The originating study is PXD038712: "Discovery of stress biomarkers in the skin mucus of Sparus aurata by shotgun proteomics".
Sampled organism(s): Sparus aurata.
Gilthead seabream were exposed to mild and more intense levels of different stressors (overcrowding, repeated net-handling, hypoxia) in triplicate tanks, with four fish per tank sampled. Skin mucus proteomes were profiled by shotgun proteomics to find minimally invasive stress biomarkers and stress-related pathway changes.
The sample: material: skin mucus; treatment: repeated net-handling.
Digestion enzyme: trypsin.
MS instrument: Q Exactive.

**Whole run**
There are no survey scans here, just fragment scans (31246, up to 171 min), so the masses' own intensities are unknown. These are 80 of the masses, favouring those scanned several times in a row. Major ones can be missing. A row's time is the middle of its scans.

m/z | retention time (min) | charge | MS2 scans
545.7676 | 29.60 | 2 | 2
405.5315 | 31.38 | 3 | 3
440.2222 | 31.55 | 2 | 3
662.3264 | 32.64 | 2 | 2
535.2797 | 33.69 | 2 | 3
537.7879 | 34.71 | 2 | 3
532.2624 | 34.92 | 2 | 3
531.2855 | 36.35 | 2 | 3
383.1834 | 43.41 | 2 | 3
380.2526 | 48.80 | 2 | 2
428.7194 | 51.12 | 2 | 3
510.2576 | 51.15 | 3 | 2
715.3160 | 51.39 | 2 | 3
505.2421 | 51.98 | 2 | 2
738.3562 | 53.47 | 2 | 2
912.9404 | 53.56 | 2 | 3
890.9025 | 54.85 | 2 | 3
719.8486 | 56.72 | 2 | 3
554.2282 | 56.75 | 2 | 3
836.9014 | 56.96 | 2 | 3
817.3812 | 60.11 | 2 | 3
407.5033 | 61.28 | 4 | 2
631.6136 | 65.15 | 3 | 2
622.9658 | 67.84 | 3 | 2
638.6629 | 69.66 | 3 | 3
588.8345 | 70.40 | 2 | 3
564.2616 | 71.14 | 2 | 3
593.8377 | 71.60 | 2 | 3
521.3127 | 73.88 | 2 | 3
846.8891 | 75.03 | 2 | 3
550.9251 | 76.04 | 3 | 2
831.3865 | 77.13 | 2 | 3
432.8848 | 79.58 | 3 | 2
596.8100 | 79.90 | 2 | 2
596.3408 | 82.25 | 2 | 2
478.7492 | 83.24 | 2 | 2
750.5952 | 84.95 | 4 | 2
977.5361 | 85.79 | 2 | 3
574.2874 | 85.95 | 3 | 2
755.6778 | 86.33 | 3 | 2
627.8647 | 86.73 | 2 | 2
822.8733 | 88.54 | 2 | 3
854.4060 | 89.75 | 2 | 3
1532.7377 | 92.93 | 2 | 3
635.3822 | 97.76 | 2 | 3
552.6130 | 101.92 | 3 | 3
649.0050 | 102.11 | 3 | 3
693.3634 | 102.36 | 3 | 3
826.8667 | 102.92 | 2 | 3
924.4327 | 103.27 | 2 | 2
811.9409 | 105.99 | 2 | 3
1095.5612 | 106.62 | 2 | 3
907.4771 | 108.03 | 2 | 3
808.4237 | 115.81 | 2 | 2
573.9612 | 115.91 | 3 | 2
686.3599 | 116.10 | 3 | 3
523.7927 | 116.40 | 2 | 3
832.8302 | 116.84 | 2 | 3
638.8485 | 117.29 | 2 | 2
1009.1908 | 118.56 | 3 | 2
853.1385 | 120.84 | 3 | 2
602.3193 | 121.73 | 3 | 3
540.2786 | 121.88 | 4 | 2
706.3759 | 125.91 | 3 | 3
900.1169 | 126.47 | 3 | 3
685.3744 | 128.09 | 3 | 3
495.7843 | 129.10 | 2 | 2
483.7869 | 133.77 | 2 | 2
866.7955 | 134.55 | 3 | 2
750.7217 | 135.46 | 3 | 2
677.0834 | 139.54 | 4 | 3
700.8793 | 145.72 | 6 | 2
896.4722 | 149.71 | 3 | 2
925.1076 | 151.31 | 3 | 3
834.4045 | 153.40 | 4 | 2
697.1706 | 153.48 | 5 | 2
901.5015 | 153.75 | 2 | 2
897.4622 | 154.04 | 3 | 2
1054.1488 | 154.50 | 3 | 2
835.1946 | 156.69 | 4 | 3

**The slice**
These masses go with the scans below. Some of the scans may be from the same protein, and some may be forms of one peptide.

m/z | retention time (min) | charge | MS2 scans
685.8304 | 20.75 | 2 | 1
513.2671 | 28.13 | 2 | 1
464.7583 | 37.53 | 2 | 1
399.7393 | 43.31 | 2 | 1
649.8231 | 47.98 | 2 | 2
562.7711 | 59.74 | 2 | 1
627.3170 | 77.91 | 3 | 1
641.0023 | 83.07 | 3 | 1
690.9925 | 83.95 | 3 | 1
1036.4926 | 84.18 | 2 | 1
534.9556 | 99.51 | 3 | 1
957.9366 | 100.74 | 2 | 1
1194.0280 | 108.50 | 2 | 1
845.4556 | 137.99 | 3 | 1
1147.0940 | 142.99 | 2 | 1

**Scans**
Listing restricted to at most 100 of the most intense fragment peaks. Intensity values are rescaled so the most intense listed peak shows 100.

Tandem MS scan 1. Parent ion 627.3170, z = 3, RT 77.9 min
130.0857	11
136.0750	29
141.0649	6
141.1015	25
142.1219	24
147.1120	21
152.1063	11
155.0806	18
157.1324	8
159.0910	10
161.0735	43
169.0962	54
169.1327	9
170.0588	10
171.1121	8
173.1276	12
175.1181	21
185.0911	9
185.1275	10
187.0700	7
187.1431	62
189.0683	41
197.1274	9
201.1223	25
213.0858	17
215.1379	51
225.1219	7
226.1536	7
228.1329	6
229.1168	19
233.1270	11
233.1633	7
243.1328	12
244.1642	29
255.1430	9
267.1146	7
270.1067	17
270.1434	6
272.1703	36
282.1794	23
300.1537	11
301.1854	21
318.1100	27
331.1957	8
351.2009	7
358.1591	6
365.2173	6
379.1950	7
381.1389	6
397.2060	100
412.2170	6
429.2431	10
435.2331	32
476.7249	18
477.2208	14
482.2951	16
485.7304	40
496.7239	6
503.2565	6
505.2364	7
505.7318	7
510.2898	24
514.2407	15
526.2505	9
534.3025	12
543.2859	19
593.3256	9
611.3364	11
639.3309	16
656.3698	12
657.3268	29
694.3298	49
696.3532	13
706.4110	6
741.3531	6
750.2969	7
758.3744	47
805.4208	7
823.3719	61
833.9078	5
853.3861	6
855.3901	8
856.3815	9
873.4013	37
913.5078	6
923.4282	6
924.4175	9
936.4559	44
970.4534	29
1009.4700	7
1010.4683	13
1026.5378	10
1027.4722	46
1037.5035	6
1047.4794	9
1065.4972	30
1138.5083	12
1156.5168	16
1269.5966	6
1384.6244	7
Peptide: LTPAIDIEGPDTNNQGPK (99%)
Explained peaks: 130.09: y1-NH3+, 147.11: y1+, 187.14: a2+, 197.13: b2-H2O+, 215.14: b2+, 226.15: y2-H2O+, 244.16: y2+, 270.11: GPD internal, 270.14: TPA internal, 282.18: PAI internal, 300.15: AID internal, 301.19: y3+, 358.16: DIE internal, 365.22: b4-H2O+, 397.21: PAID internal, 412.22: y4-NH3+, 429.24: y4+, 476.72: y9-H2O++, 477.22: y9-NH3++, 485.73: y9++, 505.24: y10-H2O++, 505.73: y10-NH3++, 510.29: PAIDI internal, 514.24: y10++, 543.29: y5+, 593.33: b6-H2O+, 611.34: b6+, 639.33: PAIDIE internal, 657.33: y6+, 706.41: b7-H2O+, 741.35: y7-NH3+, 758.37: y7+, 855.39: y8-H2O+, 856.38: y8-NH3+, 873.40: y8+, 970.45: y9+, 1009.47: y10-H2O+, 1027.47: y10+, 1138.51: y11-H2O+, 1156.52: y11+, 1269.60: y12+, 1384.62: y13+

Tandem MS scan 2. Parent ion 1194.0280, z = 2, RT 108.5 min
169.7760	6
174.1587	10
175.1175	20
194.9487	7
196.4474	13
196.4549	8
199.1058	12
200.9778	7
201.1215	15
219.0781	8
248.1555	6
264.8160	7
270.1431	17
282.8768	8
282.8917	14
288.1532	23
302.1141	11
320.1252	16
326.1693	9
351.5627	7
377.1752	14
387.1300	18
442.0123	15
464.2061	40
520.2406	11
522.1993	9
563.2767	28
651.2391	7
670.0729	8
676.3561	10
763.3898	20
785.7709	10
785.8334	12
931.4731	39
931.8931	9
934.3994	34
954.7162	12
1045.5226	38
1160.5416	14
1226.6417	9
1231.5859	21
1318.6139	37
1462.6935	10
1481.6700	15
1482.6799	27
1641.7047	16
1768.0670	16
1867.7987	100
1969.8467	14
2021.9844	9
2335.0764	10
Peptide: SLSMTPEC(+57.02)YSADNPASLVSSDR (99%)
Explained peaks: 175.12: y1+, 199.11: TP internal, 201.12: b2+, 219.08: SM internal, 270.14: b3-H2O+, 288.15: b3+, 302.11: SMT-H2O internal, 320.13: SMT internal, 377.18: y3+, 387.13: PEC(+57.02) internal, 464.21: y4+, 520.24: b5+, 563.28: y5+, 676.36: y6+, 763.39: y7+, 931.47: y9+, 934.40: y17++, 1045.52: y10+, 1160.54: y11+, 1231.59: y12+, 1318.61: y13+, 1481.67: y14+, 1482.68: y14+ 13C, 1641.70: y15+, 1867.80: y17+

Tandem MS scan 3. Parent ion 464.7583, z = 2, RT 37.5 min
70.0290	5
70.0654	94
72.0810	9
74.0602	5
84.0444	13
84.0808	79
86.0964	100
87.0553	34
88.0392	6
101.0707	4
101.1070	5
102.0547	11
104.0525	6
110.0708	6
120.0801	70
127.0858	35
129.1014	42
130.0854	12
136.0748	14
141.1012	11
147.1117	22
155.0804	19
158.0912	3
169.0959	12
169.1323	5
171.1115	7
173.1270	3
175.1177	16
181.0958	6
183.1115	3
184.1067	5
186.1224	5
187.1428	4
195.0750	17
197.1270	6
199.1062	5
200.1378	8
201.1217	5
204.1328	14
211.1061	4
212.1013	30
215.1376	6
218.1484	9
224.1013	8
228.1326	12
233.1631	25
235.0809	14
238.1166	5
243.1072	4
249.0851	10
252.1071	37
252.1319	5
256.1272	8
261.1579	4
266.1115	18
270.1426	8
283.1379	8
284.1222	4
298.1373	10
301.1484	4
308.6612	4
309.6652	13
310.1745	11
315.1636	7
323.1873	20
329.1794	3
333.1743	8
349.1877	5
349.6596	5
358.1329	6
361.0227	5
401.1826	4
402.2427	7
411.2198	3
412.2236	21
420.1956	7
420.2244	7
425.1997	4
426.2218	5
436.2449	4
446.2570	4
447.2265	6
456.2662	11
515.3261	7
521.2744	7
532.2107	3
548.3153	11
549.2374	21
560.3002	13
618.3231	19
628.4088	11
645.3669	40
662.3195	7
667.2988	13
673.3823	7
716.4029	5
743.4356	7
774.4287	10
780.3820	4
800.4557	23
Peptide: GPTINIEGK (99%)
Explained peaks: 70.07: imm. P, 74.06: imm. T, 84.04: imm. E-H2O, 84.08: imm. K-NH3, 86.10: imm. L/I, 87.06: imm. N, 101.11: imm. K, 102.05: imm. E, 127.09: a2+, 129.10: y1-H2O+, 130.09: y1-NH3+, 147.11: y1+, 155.08: b2+, 186.12: y2-H2O+, 204.13: y2+, 228.13: a3+, 238.12: b3-H2O+, 256.13: b3+, 315.16: y3-H2O+, 329.18: TIN internal, 333.17: y3+, 436.24: y8++, 446.26: y4+, 560.30: y5+, 673.38: y6+, 774.43: y7+

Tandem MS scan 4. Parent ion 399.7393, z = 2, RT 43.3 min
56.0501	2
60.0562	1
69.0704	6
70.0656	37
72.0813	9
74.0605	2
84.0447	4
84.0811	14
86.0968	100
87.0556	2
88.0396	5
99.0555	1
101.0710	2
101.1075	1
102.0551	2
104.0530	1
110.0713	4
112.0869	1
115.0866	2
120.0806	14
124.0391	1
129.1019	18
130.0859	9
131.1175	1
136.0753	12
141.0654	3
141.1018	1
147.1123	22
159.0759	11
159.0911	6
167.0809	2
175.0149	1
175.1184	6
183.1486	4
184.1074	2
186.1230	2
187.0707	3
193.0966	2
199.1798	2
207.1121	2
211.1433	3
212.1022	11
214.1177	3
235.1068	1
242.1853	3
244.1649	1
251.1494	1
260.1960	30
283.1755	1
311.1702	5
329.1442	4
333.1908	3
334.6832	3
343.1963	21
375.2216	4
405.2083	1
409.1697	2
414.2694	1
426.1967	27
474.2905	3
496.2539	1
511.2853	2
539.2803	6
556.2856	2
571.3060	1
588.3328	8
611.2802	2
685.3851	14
Peptide: IPNVDIK (95%)
Explained peaks: 70.07: imm. P, 72.08: imm. V, 84.08: imm. K-NH3, 86.10: imm. L/I, 87.06: imm. N, 88.04: imm. D, 101.11: imm. K, 129.10: y1-H2O+, 130.09: y1-NH3+, 147.11: y1+, 183.15: a2+, 184.11: PN-CO internal, 186.12: NV-CO internal, 211.14: b2+, 212.10: PN internal, 214.12: NV internal, 242.19: y2-H2O+, 260.20: y2+, 311.17: PNV internal, 329.14: NVD internal, 334.68: y6-NH3++, 343.20: y6++, 375.22: y3+, 426.20: PNVD internal, 474.29: y4+, 511.29: a5+, 539.28: b5+, 571.31: y5-NH3+, 588.33: y5+, 685.39: y6+

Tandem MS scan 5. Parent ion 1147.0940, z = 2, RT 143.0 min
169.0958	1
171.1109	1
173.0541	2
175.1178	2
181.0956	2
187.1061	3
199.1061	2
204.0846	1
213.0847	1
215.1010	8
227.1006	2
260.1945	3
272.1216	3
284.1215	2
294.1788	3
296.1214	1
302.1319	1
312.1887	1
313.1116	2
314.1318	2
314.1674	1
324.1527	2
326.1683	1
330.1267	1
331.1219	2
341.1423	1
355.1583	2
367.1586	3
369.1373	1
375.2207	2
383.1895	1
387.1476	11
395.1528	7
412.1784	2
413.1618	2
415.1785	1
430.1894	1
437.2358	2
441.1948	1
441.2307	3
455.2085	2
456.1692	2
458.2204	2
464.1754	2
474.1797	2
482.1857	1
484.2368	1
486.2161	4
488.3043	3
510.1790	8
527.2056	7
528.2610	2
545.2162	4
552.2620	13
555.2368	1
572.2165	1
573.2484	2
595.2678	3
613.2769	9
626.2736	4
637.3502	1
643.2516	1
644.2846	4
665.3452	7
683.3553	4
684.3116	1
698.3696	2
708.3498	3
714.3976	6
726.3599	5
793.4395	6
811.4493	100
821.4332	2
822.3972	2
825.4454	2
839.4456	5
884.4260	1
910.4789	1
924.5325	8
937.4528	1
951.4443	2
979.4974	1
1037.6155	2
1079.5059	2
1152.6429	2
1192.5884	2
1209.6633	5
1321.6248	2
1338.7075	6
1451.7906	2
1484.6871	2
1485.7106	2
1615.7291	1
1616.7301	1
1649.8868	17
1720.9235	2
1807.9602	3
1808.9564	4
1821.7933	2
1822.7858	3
Peptide: GDVDVSAPTIEGDIIPPELDIK (99%)
Explained peaks: 169.10: AP internal, 171.11: PT-CO internal, 173.05: b2+, 181.10: PT-H2O internal, 187.11: VS internal, 199.11: PT internal, 215.10: DV internal, 227.10: PE internal, 260.19: y2+, 272.12: b3+, 284.12: DVS-H2O internal, 294.18: PTI-H2O internal, 302.13: DVS internal, 312.19: PTI internal, 314.17: VDV internal, 324.15: PPE internal, 330.13: DVD internal, 369.14: b4-H2O+, 375.22: y3+, 387.15: b4+, 415.18: IEGD internal, 437.24: IPPE internal, 441.23: PTIE internal, 455.21: PELD internal, 458.22: a5+, 486.22: b5+, 488.30: y4+, 552.26: PPELD internal, 555.24: b6-H2O+, 573.25: b6+, 613.28: PTIEGD internal, 626.27: b7-H2O+, 644.28: b7+, 665.35: PPELDI internal, 714.40: y6+, 793.44: y7-H2O+, 811.45: y7+, 825.45: y15++, 924.53: y8+, 937.45: b10-H2O+, 1037.62: y9+, 1152.64: y10+, 1209.66: y11+, 1338.71: y12+, 1451.79: y13+, 1649.89: y15+, 1720.92: y16+, 1807.96: y17+, 1808.96: y17+ 13C

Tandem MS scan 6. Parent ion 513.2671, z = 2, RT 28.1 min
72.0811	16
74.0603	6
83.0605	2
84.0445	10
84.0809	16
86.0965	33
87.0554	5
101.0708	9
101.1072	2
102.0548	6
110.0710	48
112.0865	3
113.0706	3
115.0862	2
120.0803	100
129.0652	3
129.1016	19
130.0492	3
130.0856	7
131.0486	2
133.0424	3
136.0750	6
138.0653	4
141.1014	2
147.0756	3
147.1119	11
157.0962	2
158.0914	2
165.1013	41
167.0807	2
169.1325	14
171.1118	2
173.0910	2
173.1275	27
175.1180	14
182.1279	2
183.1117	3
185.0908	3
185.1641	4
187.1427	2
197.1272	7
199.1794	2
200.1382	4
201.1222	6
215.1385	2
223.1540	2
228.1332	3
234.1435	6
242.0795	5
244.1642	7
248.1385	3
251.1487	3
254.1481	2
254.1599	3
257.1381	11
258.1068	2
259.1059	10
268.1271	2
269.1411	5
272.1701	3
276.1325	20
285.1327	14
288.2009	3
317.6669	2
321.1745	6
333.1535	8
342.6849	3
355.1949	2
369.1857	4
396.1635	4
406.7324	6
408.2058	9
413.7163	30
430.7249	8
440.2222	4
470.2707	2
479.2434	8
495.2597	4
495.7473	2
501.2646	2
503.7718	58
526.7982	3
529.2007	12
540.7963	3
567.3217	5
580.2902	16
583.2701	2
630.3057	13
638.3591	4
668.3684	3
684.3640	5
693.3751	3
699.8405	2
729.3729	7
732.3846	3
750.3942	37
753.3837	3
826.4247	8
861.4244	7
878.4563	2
Peptide: FQGITASSSK (99%)
Explained peaks: 74.06: imm. T, 84.04: imm. Q-NH3, 84.08: imm. K-NH3, 86.10: imm. L/I, 101.07: imm. Q, 101.11: imm. K, 120.08: imm. F, 129.10: y1-H2O+, 130.09: y1-NH3+, 147.11: y1+, 234.14: y2+, 248.14: a2+, 259.11: b2-NH3+, 276.13: b2+, 321.17: y3+, 333.15: b3+, 408.21: y4+, 430.72: y9-H2O++, 479.24: y5+, 580.29: y6+, 693.38: y7+, 732.38: y8-H2O+, 750.39: y8+, 861.42: y9-NH3+, 878.46: y9+

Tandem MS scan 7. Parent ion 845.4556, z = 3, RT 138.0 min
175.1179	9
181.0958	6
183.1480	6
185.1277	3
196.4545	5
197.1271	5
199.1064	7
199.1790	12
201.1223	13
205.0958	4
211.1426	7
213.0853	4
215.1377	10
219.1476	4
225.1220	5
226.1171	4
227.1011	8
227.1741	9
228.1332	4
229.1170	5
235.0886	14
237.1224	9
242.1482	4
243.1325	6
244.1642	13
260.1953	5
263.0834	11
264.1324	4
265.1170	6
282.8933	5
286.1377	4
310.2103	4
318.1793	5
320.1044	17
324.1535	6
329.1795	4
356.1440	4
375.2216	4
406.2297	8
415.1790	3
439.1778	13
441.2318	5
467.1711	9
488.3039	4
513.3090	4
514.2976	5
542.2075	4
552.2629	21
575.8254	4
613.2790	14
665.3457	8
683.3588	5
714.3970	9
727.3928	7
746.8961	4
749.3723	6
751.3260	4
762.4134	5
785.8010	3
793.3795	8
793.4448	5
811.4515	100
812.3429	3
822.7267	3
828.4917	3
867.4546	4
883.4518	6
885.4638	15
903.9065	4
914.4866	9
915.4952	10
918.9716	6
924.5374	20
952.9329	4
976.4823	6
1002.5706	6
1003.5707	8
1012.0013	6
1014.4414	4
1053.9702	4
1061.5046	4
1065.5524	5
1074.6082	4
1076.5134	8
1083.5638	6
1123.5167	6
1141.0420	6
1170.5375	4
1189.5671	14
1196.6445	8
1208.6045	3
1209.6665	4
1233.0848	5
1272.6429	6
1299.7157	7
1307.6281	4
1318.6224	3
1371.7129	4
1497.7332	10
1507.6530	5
Relative to scan 5, the neutral mass is about 241.17 Da heavier. The peaks in common include scan 5's y2+, y3+, y4+, y6+, y7+, y8+ and y11+. Shifted by that mass: that scan's b5+ to 727.39 (b7+ here), b7+ to 885.46 (b9+ here).
Peptide: LKGDVDVSAPTIEGDIIPPELDIK (99%)
Explained peaks: 199.11: b4-NH3++, 260.20: y2+, 286.14: GDI internal, 324.15: PPE internal, 375.22: y3+, 406.23: y7++, 415.18: IEGD internal, 441.23: PTIE internal, 488.30: y4+, 552.26: PPELD internal, 613.28: PTIEGD internal, 665.35: PPELDI internal, 714.40: y6+, 727.39: b7+, 749.37: b15++, 793.44: y7-H2O+, 811.45: y7+, 867.45: b9-H2O+, 885.46: b9+, 924.54: y8+, 1065.55: b11-H2O+, 1083.56: b11+, 1196.64: b12+, 1209.67: y11+, 1497.73: b15+

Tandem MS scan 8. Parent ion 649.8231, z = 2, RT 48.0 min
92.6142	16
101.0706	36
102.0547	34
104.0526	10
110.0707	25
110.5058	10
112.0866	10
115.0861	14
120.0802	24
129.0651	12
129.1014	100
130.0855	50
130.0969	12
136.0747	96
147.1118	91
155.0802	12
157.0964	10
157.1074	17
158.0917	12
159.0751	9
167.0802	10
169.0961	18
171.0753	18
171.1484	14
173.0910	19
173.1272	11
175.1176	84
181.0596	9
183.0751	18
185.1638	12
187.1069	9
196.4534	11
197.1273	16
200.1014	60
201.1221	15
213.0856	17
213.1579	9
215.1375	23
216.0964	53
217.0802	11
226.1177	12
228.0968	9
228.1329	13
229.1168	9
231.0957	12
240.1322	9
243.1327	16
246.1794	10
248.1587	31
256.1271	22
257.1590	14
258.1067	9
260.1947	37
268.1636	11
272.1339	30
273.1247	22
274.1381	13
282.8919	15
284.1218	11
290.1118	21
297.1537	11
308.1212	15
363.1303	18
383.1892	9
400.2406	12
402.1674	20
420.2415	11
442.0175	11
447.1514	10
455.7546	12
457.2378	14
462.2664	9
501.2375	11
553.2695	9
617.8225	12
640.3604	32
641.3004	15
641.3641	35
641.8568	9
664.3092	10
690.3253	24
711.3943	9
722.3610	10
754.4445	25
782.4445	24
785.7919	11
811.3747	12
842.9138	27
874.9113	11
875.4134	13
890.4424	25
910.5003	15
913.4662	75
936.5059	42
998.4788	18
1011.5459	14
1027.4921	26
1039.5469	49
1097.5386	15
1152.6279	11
Peptide: SGAM(+15.99)PGAAPGPLEK (98%)
Explained peaks: 102.05: imm. E, 104.05: imm. M, 129.10: y1-H2O+, 130.09: y1-NH3+, 147.11: y1+, 216.10: b3+, 363.13: b4+, 617.82: parent-CH4SO++, 640.36: y6+, 641.30: parent-NH3++, 711.39: y7+, 782.44: y8+, 936.51: y10+

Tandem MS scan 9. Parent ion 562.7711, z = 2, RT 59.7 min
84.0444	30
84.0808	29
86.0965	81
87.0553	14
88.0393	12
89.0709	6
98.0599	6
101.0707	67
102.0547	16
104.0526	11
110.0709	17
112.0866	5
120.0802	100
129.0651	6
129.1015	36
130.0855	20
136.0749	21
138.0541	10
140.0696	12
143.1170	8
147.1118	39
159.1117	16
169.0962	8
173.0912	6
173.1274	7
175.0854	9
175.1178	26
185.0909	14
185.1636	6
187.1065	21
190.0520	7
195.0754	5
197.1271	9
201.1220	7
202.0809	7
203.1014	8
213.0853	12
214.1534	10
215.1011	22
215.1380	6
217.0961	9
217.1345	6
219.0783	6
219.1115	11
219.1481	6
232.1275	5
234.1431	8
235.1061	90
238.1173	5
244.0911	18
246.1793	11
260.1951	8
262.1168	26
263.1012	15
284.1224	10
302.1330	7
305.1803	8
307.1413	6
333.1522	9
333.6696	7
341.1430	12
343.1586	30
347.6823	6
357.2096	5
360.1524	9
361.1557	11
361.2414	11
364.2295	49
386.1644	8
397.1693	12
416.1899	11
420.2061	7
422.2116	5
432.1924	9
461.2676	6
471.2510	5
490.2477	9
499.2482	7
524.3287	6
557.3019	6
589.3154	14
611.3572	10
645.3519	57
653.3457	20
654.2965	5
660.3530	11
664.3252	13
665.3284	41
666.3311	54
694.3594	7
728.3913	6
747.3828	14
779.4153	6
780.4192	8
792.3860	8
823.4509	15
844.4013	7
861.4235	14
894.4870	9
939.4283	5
Peptide: DFNSAVDEVK selected as M+1 (85%)
Explained peaks: 84.04: imm. E-H2O, 84.08: imm. K-NH3, 87.06: imm. N, 88.04: a1+, 102.05: imm. E, 120.08: imm. F, 129.10: y1-H2O+, 130.09: y1-NH3+, 147.11: y1+, 235.11: a2+, 246.18: y2+, 263.10: b2+, 357.21: y3-H2O+, 422.21: y8-H2O++, 490.25: y4+, 589.32: y5+, 660.35: y6+, 747.38: y7+, 844.40: y8-NH3+, 861.42: y8+
Apparently also in the isolation window: GGFAM(+15.99)PSSNIK, charge 2, m/z 562.77; its peaks: 260.20: y2+, 262.12: b3+, 333.15: b4+, 461.27: y4+, 645.35: y6+, 792.39: y7+

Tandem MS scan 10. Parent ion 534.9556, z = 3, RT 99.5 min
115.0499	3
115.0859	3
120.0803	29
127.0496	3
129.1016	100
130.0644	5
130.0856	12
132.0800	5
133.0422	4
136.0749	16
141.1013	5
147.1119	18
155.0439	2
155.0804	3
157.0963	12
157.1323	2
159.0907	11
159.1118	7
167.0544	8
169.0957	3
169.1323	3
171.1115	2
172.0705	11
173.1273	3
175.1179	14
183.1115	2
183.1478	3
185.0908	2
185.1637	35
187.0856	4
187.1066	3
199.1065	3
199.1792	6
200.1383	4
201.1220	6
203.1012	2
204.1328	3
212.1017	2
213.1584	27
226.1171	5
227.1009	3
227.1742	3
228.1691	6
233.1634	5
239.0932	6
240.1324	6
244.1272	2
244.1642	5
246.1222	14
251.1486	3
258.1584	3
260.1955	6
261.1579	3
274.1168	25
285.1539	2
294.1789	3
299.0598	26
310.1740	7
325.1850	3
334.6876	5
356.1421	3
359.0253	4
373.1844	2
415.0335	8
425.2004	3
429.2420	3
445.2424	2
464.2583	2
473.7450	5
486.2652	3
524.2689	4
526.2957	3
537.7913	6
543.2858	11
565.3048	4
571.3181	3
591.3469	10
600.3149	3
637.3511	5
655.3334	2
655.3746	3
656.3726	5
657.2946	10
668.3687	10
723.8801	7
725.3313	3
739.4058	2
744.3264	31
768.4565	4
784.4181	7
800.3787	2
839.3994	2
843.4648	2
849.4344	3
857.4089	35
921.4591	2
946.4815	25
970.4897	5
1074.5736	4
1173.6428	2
Peptide: GVSWVKPEEPSFLK (99%)
Explained peaks: 120.08: imm. F, 129.10: a2+, 130.09: y1-NH3+, 147.11: y1+, 157.10: b2+, 159.09: imm. W, 204.13: y3++, 226.12: b3-H2O+, 244.13: b3+, 260.20: y2+, 356.14: PEE internal, 373.18: VSW internal, 445.24: PSFL internal, 473.75: y8++, 537.79: y9++, 591.35: y5+, 723.88: y12++, 849.43: y7+, 946.48: y8+, 1074.57: y9+, 1173.64: y10+

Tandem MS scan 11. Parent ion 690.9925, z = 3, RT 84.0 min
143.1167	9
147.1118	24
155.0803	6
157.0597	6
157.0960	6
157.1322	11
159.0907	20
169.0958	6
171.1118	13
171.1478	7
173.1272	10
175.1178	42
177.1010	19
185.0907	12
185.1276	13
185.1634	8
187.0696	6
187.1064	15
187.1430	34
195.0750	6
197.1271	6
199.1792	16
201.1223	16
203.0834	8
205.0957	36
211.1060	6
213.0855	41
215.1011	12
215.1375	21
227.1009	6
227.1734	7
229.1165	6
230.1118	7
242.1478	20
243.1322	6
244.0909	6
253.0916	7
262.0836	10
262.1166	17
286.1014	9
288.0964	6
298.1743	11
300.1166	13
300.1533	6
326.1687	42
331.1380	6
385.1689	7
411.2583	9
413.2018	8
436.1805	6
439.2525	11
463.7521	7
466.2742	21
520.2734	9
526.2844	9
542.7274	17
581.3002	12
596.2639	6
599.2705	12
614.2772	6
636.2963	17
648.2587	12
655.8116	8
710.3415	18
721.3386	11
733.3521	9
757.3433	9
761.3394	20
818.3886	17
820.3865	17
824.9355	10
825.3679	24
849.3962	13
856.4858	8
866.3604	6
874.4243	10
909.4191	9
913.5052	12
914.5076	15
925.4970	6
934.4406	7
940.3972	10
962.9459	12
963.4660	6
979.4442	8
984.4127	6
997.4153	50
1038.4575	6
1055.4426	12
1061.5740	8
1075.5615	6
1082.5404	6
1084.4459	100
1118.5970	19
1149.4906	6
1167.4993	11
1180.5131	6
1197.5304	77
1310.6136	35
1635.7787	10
Peptide: FGGSSPDIILSGDDEDYKR (99%)
Explained peaks: 157.10: SP-CO internal, 173.13: LS-CO internal, 175.12: y1+, 177.10: a2+, 185.09: SP internal, 199.18: II-CO internal, 201.12: LS internal, 205.10: b2+, 213.09: PD internal, 227.17: II internal, 229.12: DI internal, 262.12: b3+, 300.12: SPD internal, 326.17: PDI internal, 331.14: b4-H2O+, 413.20: SPDI internal, 436.18: b5+, 439.25: PDII internal, 466.27: y3+, 542.73: y9++, 581.30: y4+, 599.27: y10++, 648.26: b7+, 655.81: y11++, 710.34: y5+, 761.34: b8+, 818.39: y14++, 825.37: y6+, 874.42: b9+, 940.40: y7+, 997.42: y8+, 1084.45: y9+, 1180.51: y10-NH3+, 1197.53: y10+, 1310.61: y11+, 1635.78: y14+

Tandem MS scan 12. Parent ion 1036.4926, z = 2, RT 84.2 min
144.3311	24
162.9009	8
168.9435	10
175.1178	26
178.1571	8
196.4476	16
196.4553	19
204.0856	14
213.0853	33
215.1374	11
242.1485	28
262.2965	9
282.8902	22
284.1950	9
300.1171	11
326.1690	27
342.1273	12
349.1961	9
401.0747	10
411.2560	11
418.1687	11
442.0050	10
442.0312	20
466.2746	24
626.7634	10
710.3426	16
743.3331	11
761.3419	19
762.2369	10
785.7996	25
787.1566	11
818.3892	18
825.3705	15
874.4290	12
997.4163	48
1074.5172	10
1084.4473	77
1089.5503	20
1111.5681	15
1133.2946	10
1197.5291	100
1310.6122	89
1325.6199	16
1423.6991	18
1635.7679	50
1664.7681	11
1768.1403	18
Peptide: FGGSSPDIILSGDDEDYKR selected as M+1 (99%)
Explained peaks: 175.12: y1+, 213.09: PD internal, 300.12: SPD internal, 326.17: PDI internal, 418.17: b5-H2O+, 466.27: y3+, 710.34: y5+, 743.33: b8-H2O+, 761.34: b8+, 818.39: y14++, 825.37: y6+, 874.43: b9+, 997.42: y8+, 1084.45: y9+, 1197.53: y10+, 1310.61: y11+, 1423.70: y12+, 1635.77: y14+

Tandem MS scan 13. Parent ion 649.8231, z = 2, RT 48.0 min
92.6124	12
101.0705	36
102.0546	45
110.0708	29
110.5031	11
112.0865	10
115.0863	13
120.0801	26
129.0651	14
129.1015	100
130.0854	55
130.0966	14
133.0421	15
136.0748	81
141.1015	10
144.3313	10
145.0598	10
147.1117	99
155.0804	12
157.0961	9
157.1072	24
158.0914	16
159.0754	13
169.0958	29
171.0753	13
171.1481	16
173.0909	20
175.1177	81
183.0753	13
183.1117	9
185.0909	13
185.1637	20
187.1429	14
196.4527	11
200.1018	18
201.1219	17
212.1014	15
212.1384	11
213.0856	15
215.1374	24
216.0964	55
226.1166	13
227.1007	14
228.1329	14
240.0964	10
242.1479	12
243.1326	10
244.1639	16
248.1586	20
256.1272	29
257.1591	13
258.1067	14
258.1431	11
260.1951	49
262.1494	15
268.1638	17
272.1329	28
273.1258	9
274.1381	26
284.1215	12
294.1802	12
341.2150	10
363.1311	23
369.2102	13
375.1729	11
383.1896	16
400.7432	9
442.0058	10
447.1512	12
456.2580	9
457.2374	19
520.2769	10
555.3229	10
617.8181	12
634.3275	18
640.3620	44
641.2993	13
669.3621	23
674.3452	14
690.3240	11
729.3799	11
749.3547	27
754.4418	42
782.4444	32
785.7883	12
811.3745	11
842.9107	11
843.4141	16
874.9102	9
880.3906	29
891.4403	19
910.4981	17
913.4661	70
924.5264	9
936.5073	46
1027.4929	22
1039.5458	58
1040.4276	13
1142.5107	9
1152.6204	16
The same precursor as scan 8 and at about the same time. Shared peaks include that scan's b3+, b4+, y1+, y6+ and y10+.
Peptide: SGAM(+15.99)PGAAPGPLEK (90%)
Explained peaks: 102.05: imm. E, 129.10: y1-H2O+, 130.09: y1-NH3+, 145.06: b2+, 147.11: y1+, 216.10: b3+, 258.14: y2-H2O+, 363.13: b4+, 617.82: parent-CH4SO++, 640.36: y6+, 749.35: b10-CH4SO+, 936.51: y10+

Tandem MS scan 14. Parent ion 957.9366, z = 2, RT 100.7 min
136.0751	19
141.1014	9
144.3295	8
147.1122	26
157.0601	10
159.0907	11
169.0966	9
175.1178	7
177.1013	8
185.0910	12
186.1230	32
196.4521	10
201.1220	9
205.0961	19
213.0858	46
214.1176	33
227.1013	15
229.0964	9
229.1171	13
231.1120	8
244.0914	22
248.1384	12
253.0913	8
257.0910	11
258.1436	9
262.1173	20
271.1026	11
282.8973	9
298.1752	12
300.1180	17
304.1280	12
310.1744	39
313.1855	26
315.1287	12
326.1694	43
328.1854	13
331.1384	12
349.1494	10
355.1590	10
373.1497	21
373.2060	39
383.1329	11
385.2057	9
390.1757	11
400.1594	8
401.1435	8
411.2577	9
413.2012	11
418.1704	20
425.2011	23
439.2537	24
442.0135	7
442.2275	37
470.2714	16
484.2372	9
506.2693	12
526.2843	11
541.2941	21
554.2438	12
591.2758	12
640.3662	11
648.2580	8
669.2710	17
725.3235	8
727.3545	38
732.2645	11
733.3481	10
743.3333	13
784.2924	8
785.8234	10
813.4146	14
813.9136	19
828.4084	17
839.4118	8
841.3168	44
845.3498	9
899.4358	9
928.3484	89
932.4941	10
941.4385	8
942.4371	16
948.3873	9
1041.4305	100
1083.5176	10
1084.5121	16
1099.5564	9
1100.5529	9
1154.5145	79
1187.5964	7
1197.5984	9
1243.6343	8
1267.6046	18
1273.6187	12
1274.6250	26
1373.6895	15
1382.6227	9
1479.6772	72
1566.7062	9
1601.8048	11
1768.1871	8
Against scan 11, this peptide measures about 156.10 Da lighter. The peaks in common include scan 11's b2+, b3+ and b7+. Moved by the same mass: scan 11's y3+ to 310.17 (y2+ here), y4+ to 425.20 (y3+ here), y5+ to 554.24 (y4+ here), y6+ to 669.27 (y5+ here), y7+ to 784.29 (y6+ here).
Peptide: FGGSSPDIILSGDDEDYK (99%)
Explained peaks: 136.08: imm. Y, 147.11: y1+, 177.10: a2+, 205.10: b2+, 258.14: LSG internal, 262.12: b3+, 300.12: SPD internal, 310.17: y2+, 326.17: PDI internal, 331.14: b4-H2O+, 349.15: b4+, 413.20: SPDI internal, 418.17: b5-H2O+, 425.20: y3+, 439.25: PDII internal, 554.24: y4+, 648.26: b7+, 669.27: y5+, 743.33: b8-H2O+, 784.29: y6+, 841.32: y7+, 928.35: y8+, 1041.43: y9+, 1154.51: y10+, 1267.60: y11+, 1382.62: y12+, 1479.68: y13+, 1566.71: y14+
Apparently also in the isolation window: NVVEVVSSSLATPEQPEK, charge 2, m/z 957.00; its peaks: 214.12: b2+, 313.19: b3+, 373.21: y3+, 442.23: b4+, 541.29: b5+, 640.37: b6+, 727.35: y6+, 828.41: y7+, 1099.56: y10+, 1273.62: y12+

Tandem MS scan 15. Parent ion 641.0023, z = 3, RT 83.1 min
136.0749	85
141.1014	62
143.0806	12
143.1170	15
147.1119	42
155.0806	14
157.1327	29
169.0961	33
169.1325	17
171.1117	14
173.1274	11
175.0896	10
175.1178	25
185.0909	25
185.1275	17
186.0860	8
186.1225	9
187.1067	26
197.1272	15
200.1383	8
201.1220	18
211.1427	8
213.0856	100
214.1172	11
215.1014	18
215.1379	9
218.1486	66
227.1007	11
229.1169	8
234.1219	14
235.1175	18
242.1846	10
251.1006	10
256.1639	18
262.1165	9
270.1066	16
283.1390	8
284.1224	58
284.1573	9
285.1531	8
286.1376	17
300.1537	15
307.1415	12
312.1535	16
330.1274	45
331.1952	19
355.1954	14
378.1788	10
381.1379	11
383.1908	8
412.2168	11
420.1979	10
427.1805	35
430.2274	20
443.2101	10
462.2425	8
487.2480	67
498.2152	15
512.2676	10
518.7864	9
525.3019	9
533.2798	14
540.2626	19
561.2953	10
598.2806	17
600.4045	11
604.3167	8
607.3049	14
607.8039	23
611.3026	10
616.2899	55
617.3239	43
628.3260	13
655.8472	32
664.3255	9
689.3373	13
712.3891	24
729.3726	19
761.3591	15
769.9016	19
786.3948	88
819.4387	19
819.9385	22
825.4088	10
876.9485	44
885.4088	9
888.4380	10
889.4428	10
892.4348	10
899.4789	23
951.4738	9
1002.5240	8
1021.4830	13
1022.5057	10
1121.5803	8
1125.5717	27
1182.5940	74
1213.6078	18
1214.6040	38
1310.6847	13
Peptide: APDVDIKGPEIGIEGPDAK (99%)
Explained peaks: 141.10: a2+, 143.12: IG-CO internal, 147.11: y1+, 155.08: GP internal, 169.10: b2+, 171.11: IG internal, 185.09: PD-CO internal, 186.12: KG internal, 187.11: DV-CO internal, 200.14: y2-H2O+, 201.12: y2-NH3+, 213.09: PD internal, 215.10: DV internal, 218.15: y2+, 227.10: PE internal, 229.12: DI internal, 242.18: IK internal, 270.11: GPD internal, 284.12: b3+, 300.15: EIG internal, 312.15: PDV internal, 330.13: DVD internal, 355.20: a4+, 383.19: b4+, 412.22: y4-H2O+, 427.18: PDVD internal, 430.23: y4+, 443.21: DVDI internal, 487.25: y5+, 498.22: b5+, 540.26: PDVDI internal, 598.28: y6-H2O+, 611.30: b6+, 616.29: y6+, 617.32: y18+++, 655.85: y13++, 712.39: y14++, 729.37: y7+, 769.90: y15++, 786.39: y8+, 819.44: y16++, 819.94: y16++ 13C, 876.95: y17++, 899.48: y9+, 1022.51: b10+, 1125.57: y11+, 1182.59: y12+, 1310.68: y13+

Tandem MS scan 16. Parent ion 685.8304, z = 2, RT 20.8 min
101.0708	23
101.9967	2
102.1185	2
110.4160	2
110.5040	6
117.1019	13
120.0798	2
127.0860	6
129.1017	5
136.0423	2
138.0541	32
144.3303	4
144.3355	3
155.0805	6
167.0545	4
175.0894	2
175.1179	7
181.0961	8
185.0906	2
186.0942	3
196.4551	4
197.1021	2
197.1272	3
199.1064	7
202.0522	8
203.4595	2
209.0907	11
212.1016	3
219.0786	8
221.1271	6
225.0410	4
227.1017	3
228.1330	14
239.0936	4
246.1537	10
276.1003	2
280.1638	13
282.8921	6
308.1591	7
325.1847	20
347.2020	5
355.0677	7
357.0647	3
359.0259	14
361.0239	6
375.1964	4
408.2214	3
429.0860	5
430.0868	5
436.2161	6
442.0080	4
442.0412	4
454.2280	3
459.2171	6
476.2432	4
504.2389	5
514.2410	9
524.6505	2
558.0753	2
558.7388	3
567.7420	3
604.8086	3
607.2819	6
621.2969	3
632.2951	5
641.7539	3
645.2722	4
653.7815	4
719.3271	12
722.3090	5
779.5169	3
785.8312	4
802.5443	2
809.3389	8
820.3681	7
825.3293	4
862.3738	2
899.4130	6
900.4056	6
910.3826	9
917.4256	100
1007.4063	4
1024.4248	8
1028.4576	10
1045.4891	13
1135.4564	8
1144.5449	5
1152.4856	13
Peptide: EPVQPTSQEEAR (99%)
Explained peaks: 101.07: imm. Q, 175.12: y1+, 199.11: a2+, 209.09: b2-H2O+, 227.10: b2+, 246.15: y2+, 308.16: b3-H2O+, 325.18: PVQ internal, 375.20: y3+, 436.22: b4-H2O+, 454.23: b4+, 459.22: y8++, 504.24: y4+, 514.24: y9-H2O++, 632.30: y5+, 719.33: y6+, 820.37: y7+, 899.41: y8-H2O+, 900.41: y8-NH3+, 917.43: y8+, 1028.46: y9-NH3+, 1045.49: y9+, 1144.54: y10+
Apparently also in the isolation window: AM(+15.99)QNTSDMETAR, charge 2, m/z 685.79; its peaks: 219.08: b2+, 347.20: y3+, 476.24: y4+, 607.28: y5+, 722.31: y6+, 809.34: y7+, 910.38: y8+, 1024.42: y9+, 1152.49: y10+

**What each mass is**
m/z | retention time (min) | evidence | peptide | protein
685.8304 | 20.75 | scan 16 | EPVQPTSQEEAR | ripk1l
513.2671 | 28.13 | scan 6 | FQGITASSSK | Zgc:77056 (A0A671VNJ4)
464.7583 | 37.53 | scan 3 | GPTINIEGK | AHNAK
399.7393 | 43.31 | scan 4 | IPNVDIK | AHNAK
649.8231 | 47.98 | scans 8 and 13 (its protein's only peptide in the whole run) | SGAM(+15.99)PGAAPGPLEK | WW domain binding protein 11 (A0A671UIF2) (rests on one peptide)
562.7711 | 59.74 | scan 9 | DFNSAVDEVK selected as M+1 | PDLIM1
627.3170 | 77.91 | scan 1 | LTPAIDIEGPDTNNQGPK | AHNAK
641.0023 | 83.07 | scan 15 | APDVDIKGPEIGIEGPDAK | AHNAK
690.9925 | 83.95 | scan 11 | FGGSSPDIILSGDDEDYKR | AHNAK
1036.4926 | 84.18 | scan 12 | FGGSSPDIILSGDDEDYKR selected as M+1 | AHNAK
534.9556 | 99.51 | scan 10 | GVSWVKPEEPSFLK | Zgc:77056 (A0A671VNJ4)
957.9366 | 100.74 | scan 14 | FGGSSPDIILSGDDEDYK | AHNAK
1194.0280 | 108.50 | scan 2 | SLSMTPEC(+57.02)YSADNPASLVSSDR | ripk1l
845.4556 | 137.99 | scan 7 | LKGDVDVSAPTIEGDIIPPELDIK | AHNAK
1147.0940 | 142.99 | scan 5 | GDVDVSAPTIEGDIIPPELDIK | AHNAK

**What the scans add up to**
- Scans 1, 3, 4, 5, 7, 11, 12, 14 and 15: 8 peptides of AHNAK nucleoprotein (AHNAK, A0A671VWS5). These scans cover residues 51-69, 541-549, 680-697, 708-714, 791-809 and 839-862 of its 6582 residues.
- Scans 2 and 16: 2 peptides of Receptor (TNFRSF)-interacting serine-threonine kinase 1, like (ripk1l, A0A671Y7F5). These scans cover residues 320-341 and 445-456 of its 690 residues.
- Scans 6 and 10: 2 peptides of Zgc:77056 (KIAA1143, A0A671VNJ4). These scans cover residues 8-21 and 111-120 of its 164 residues.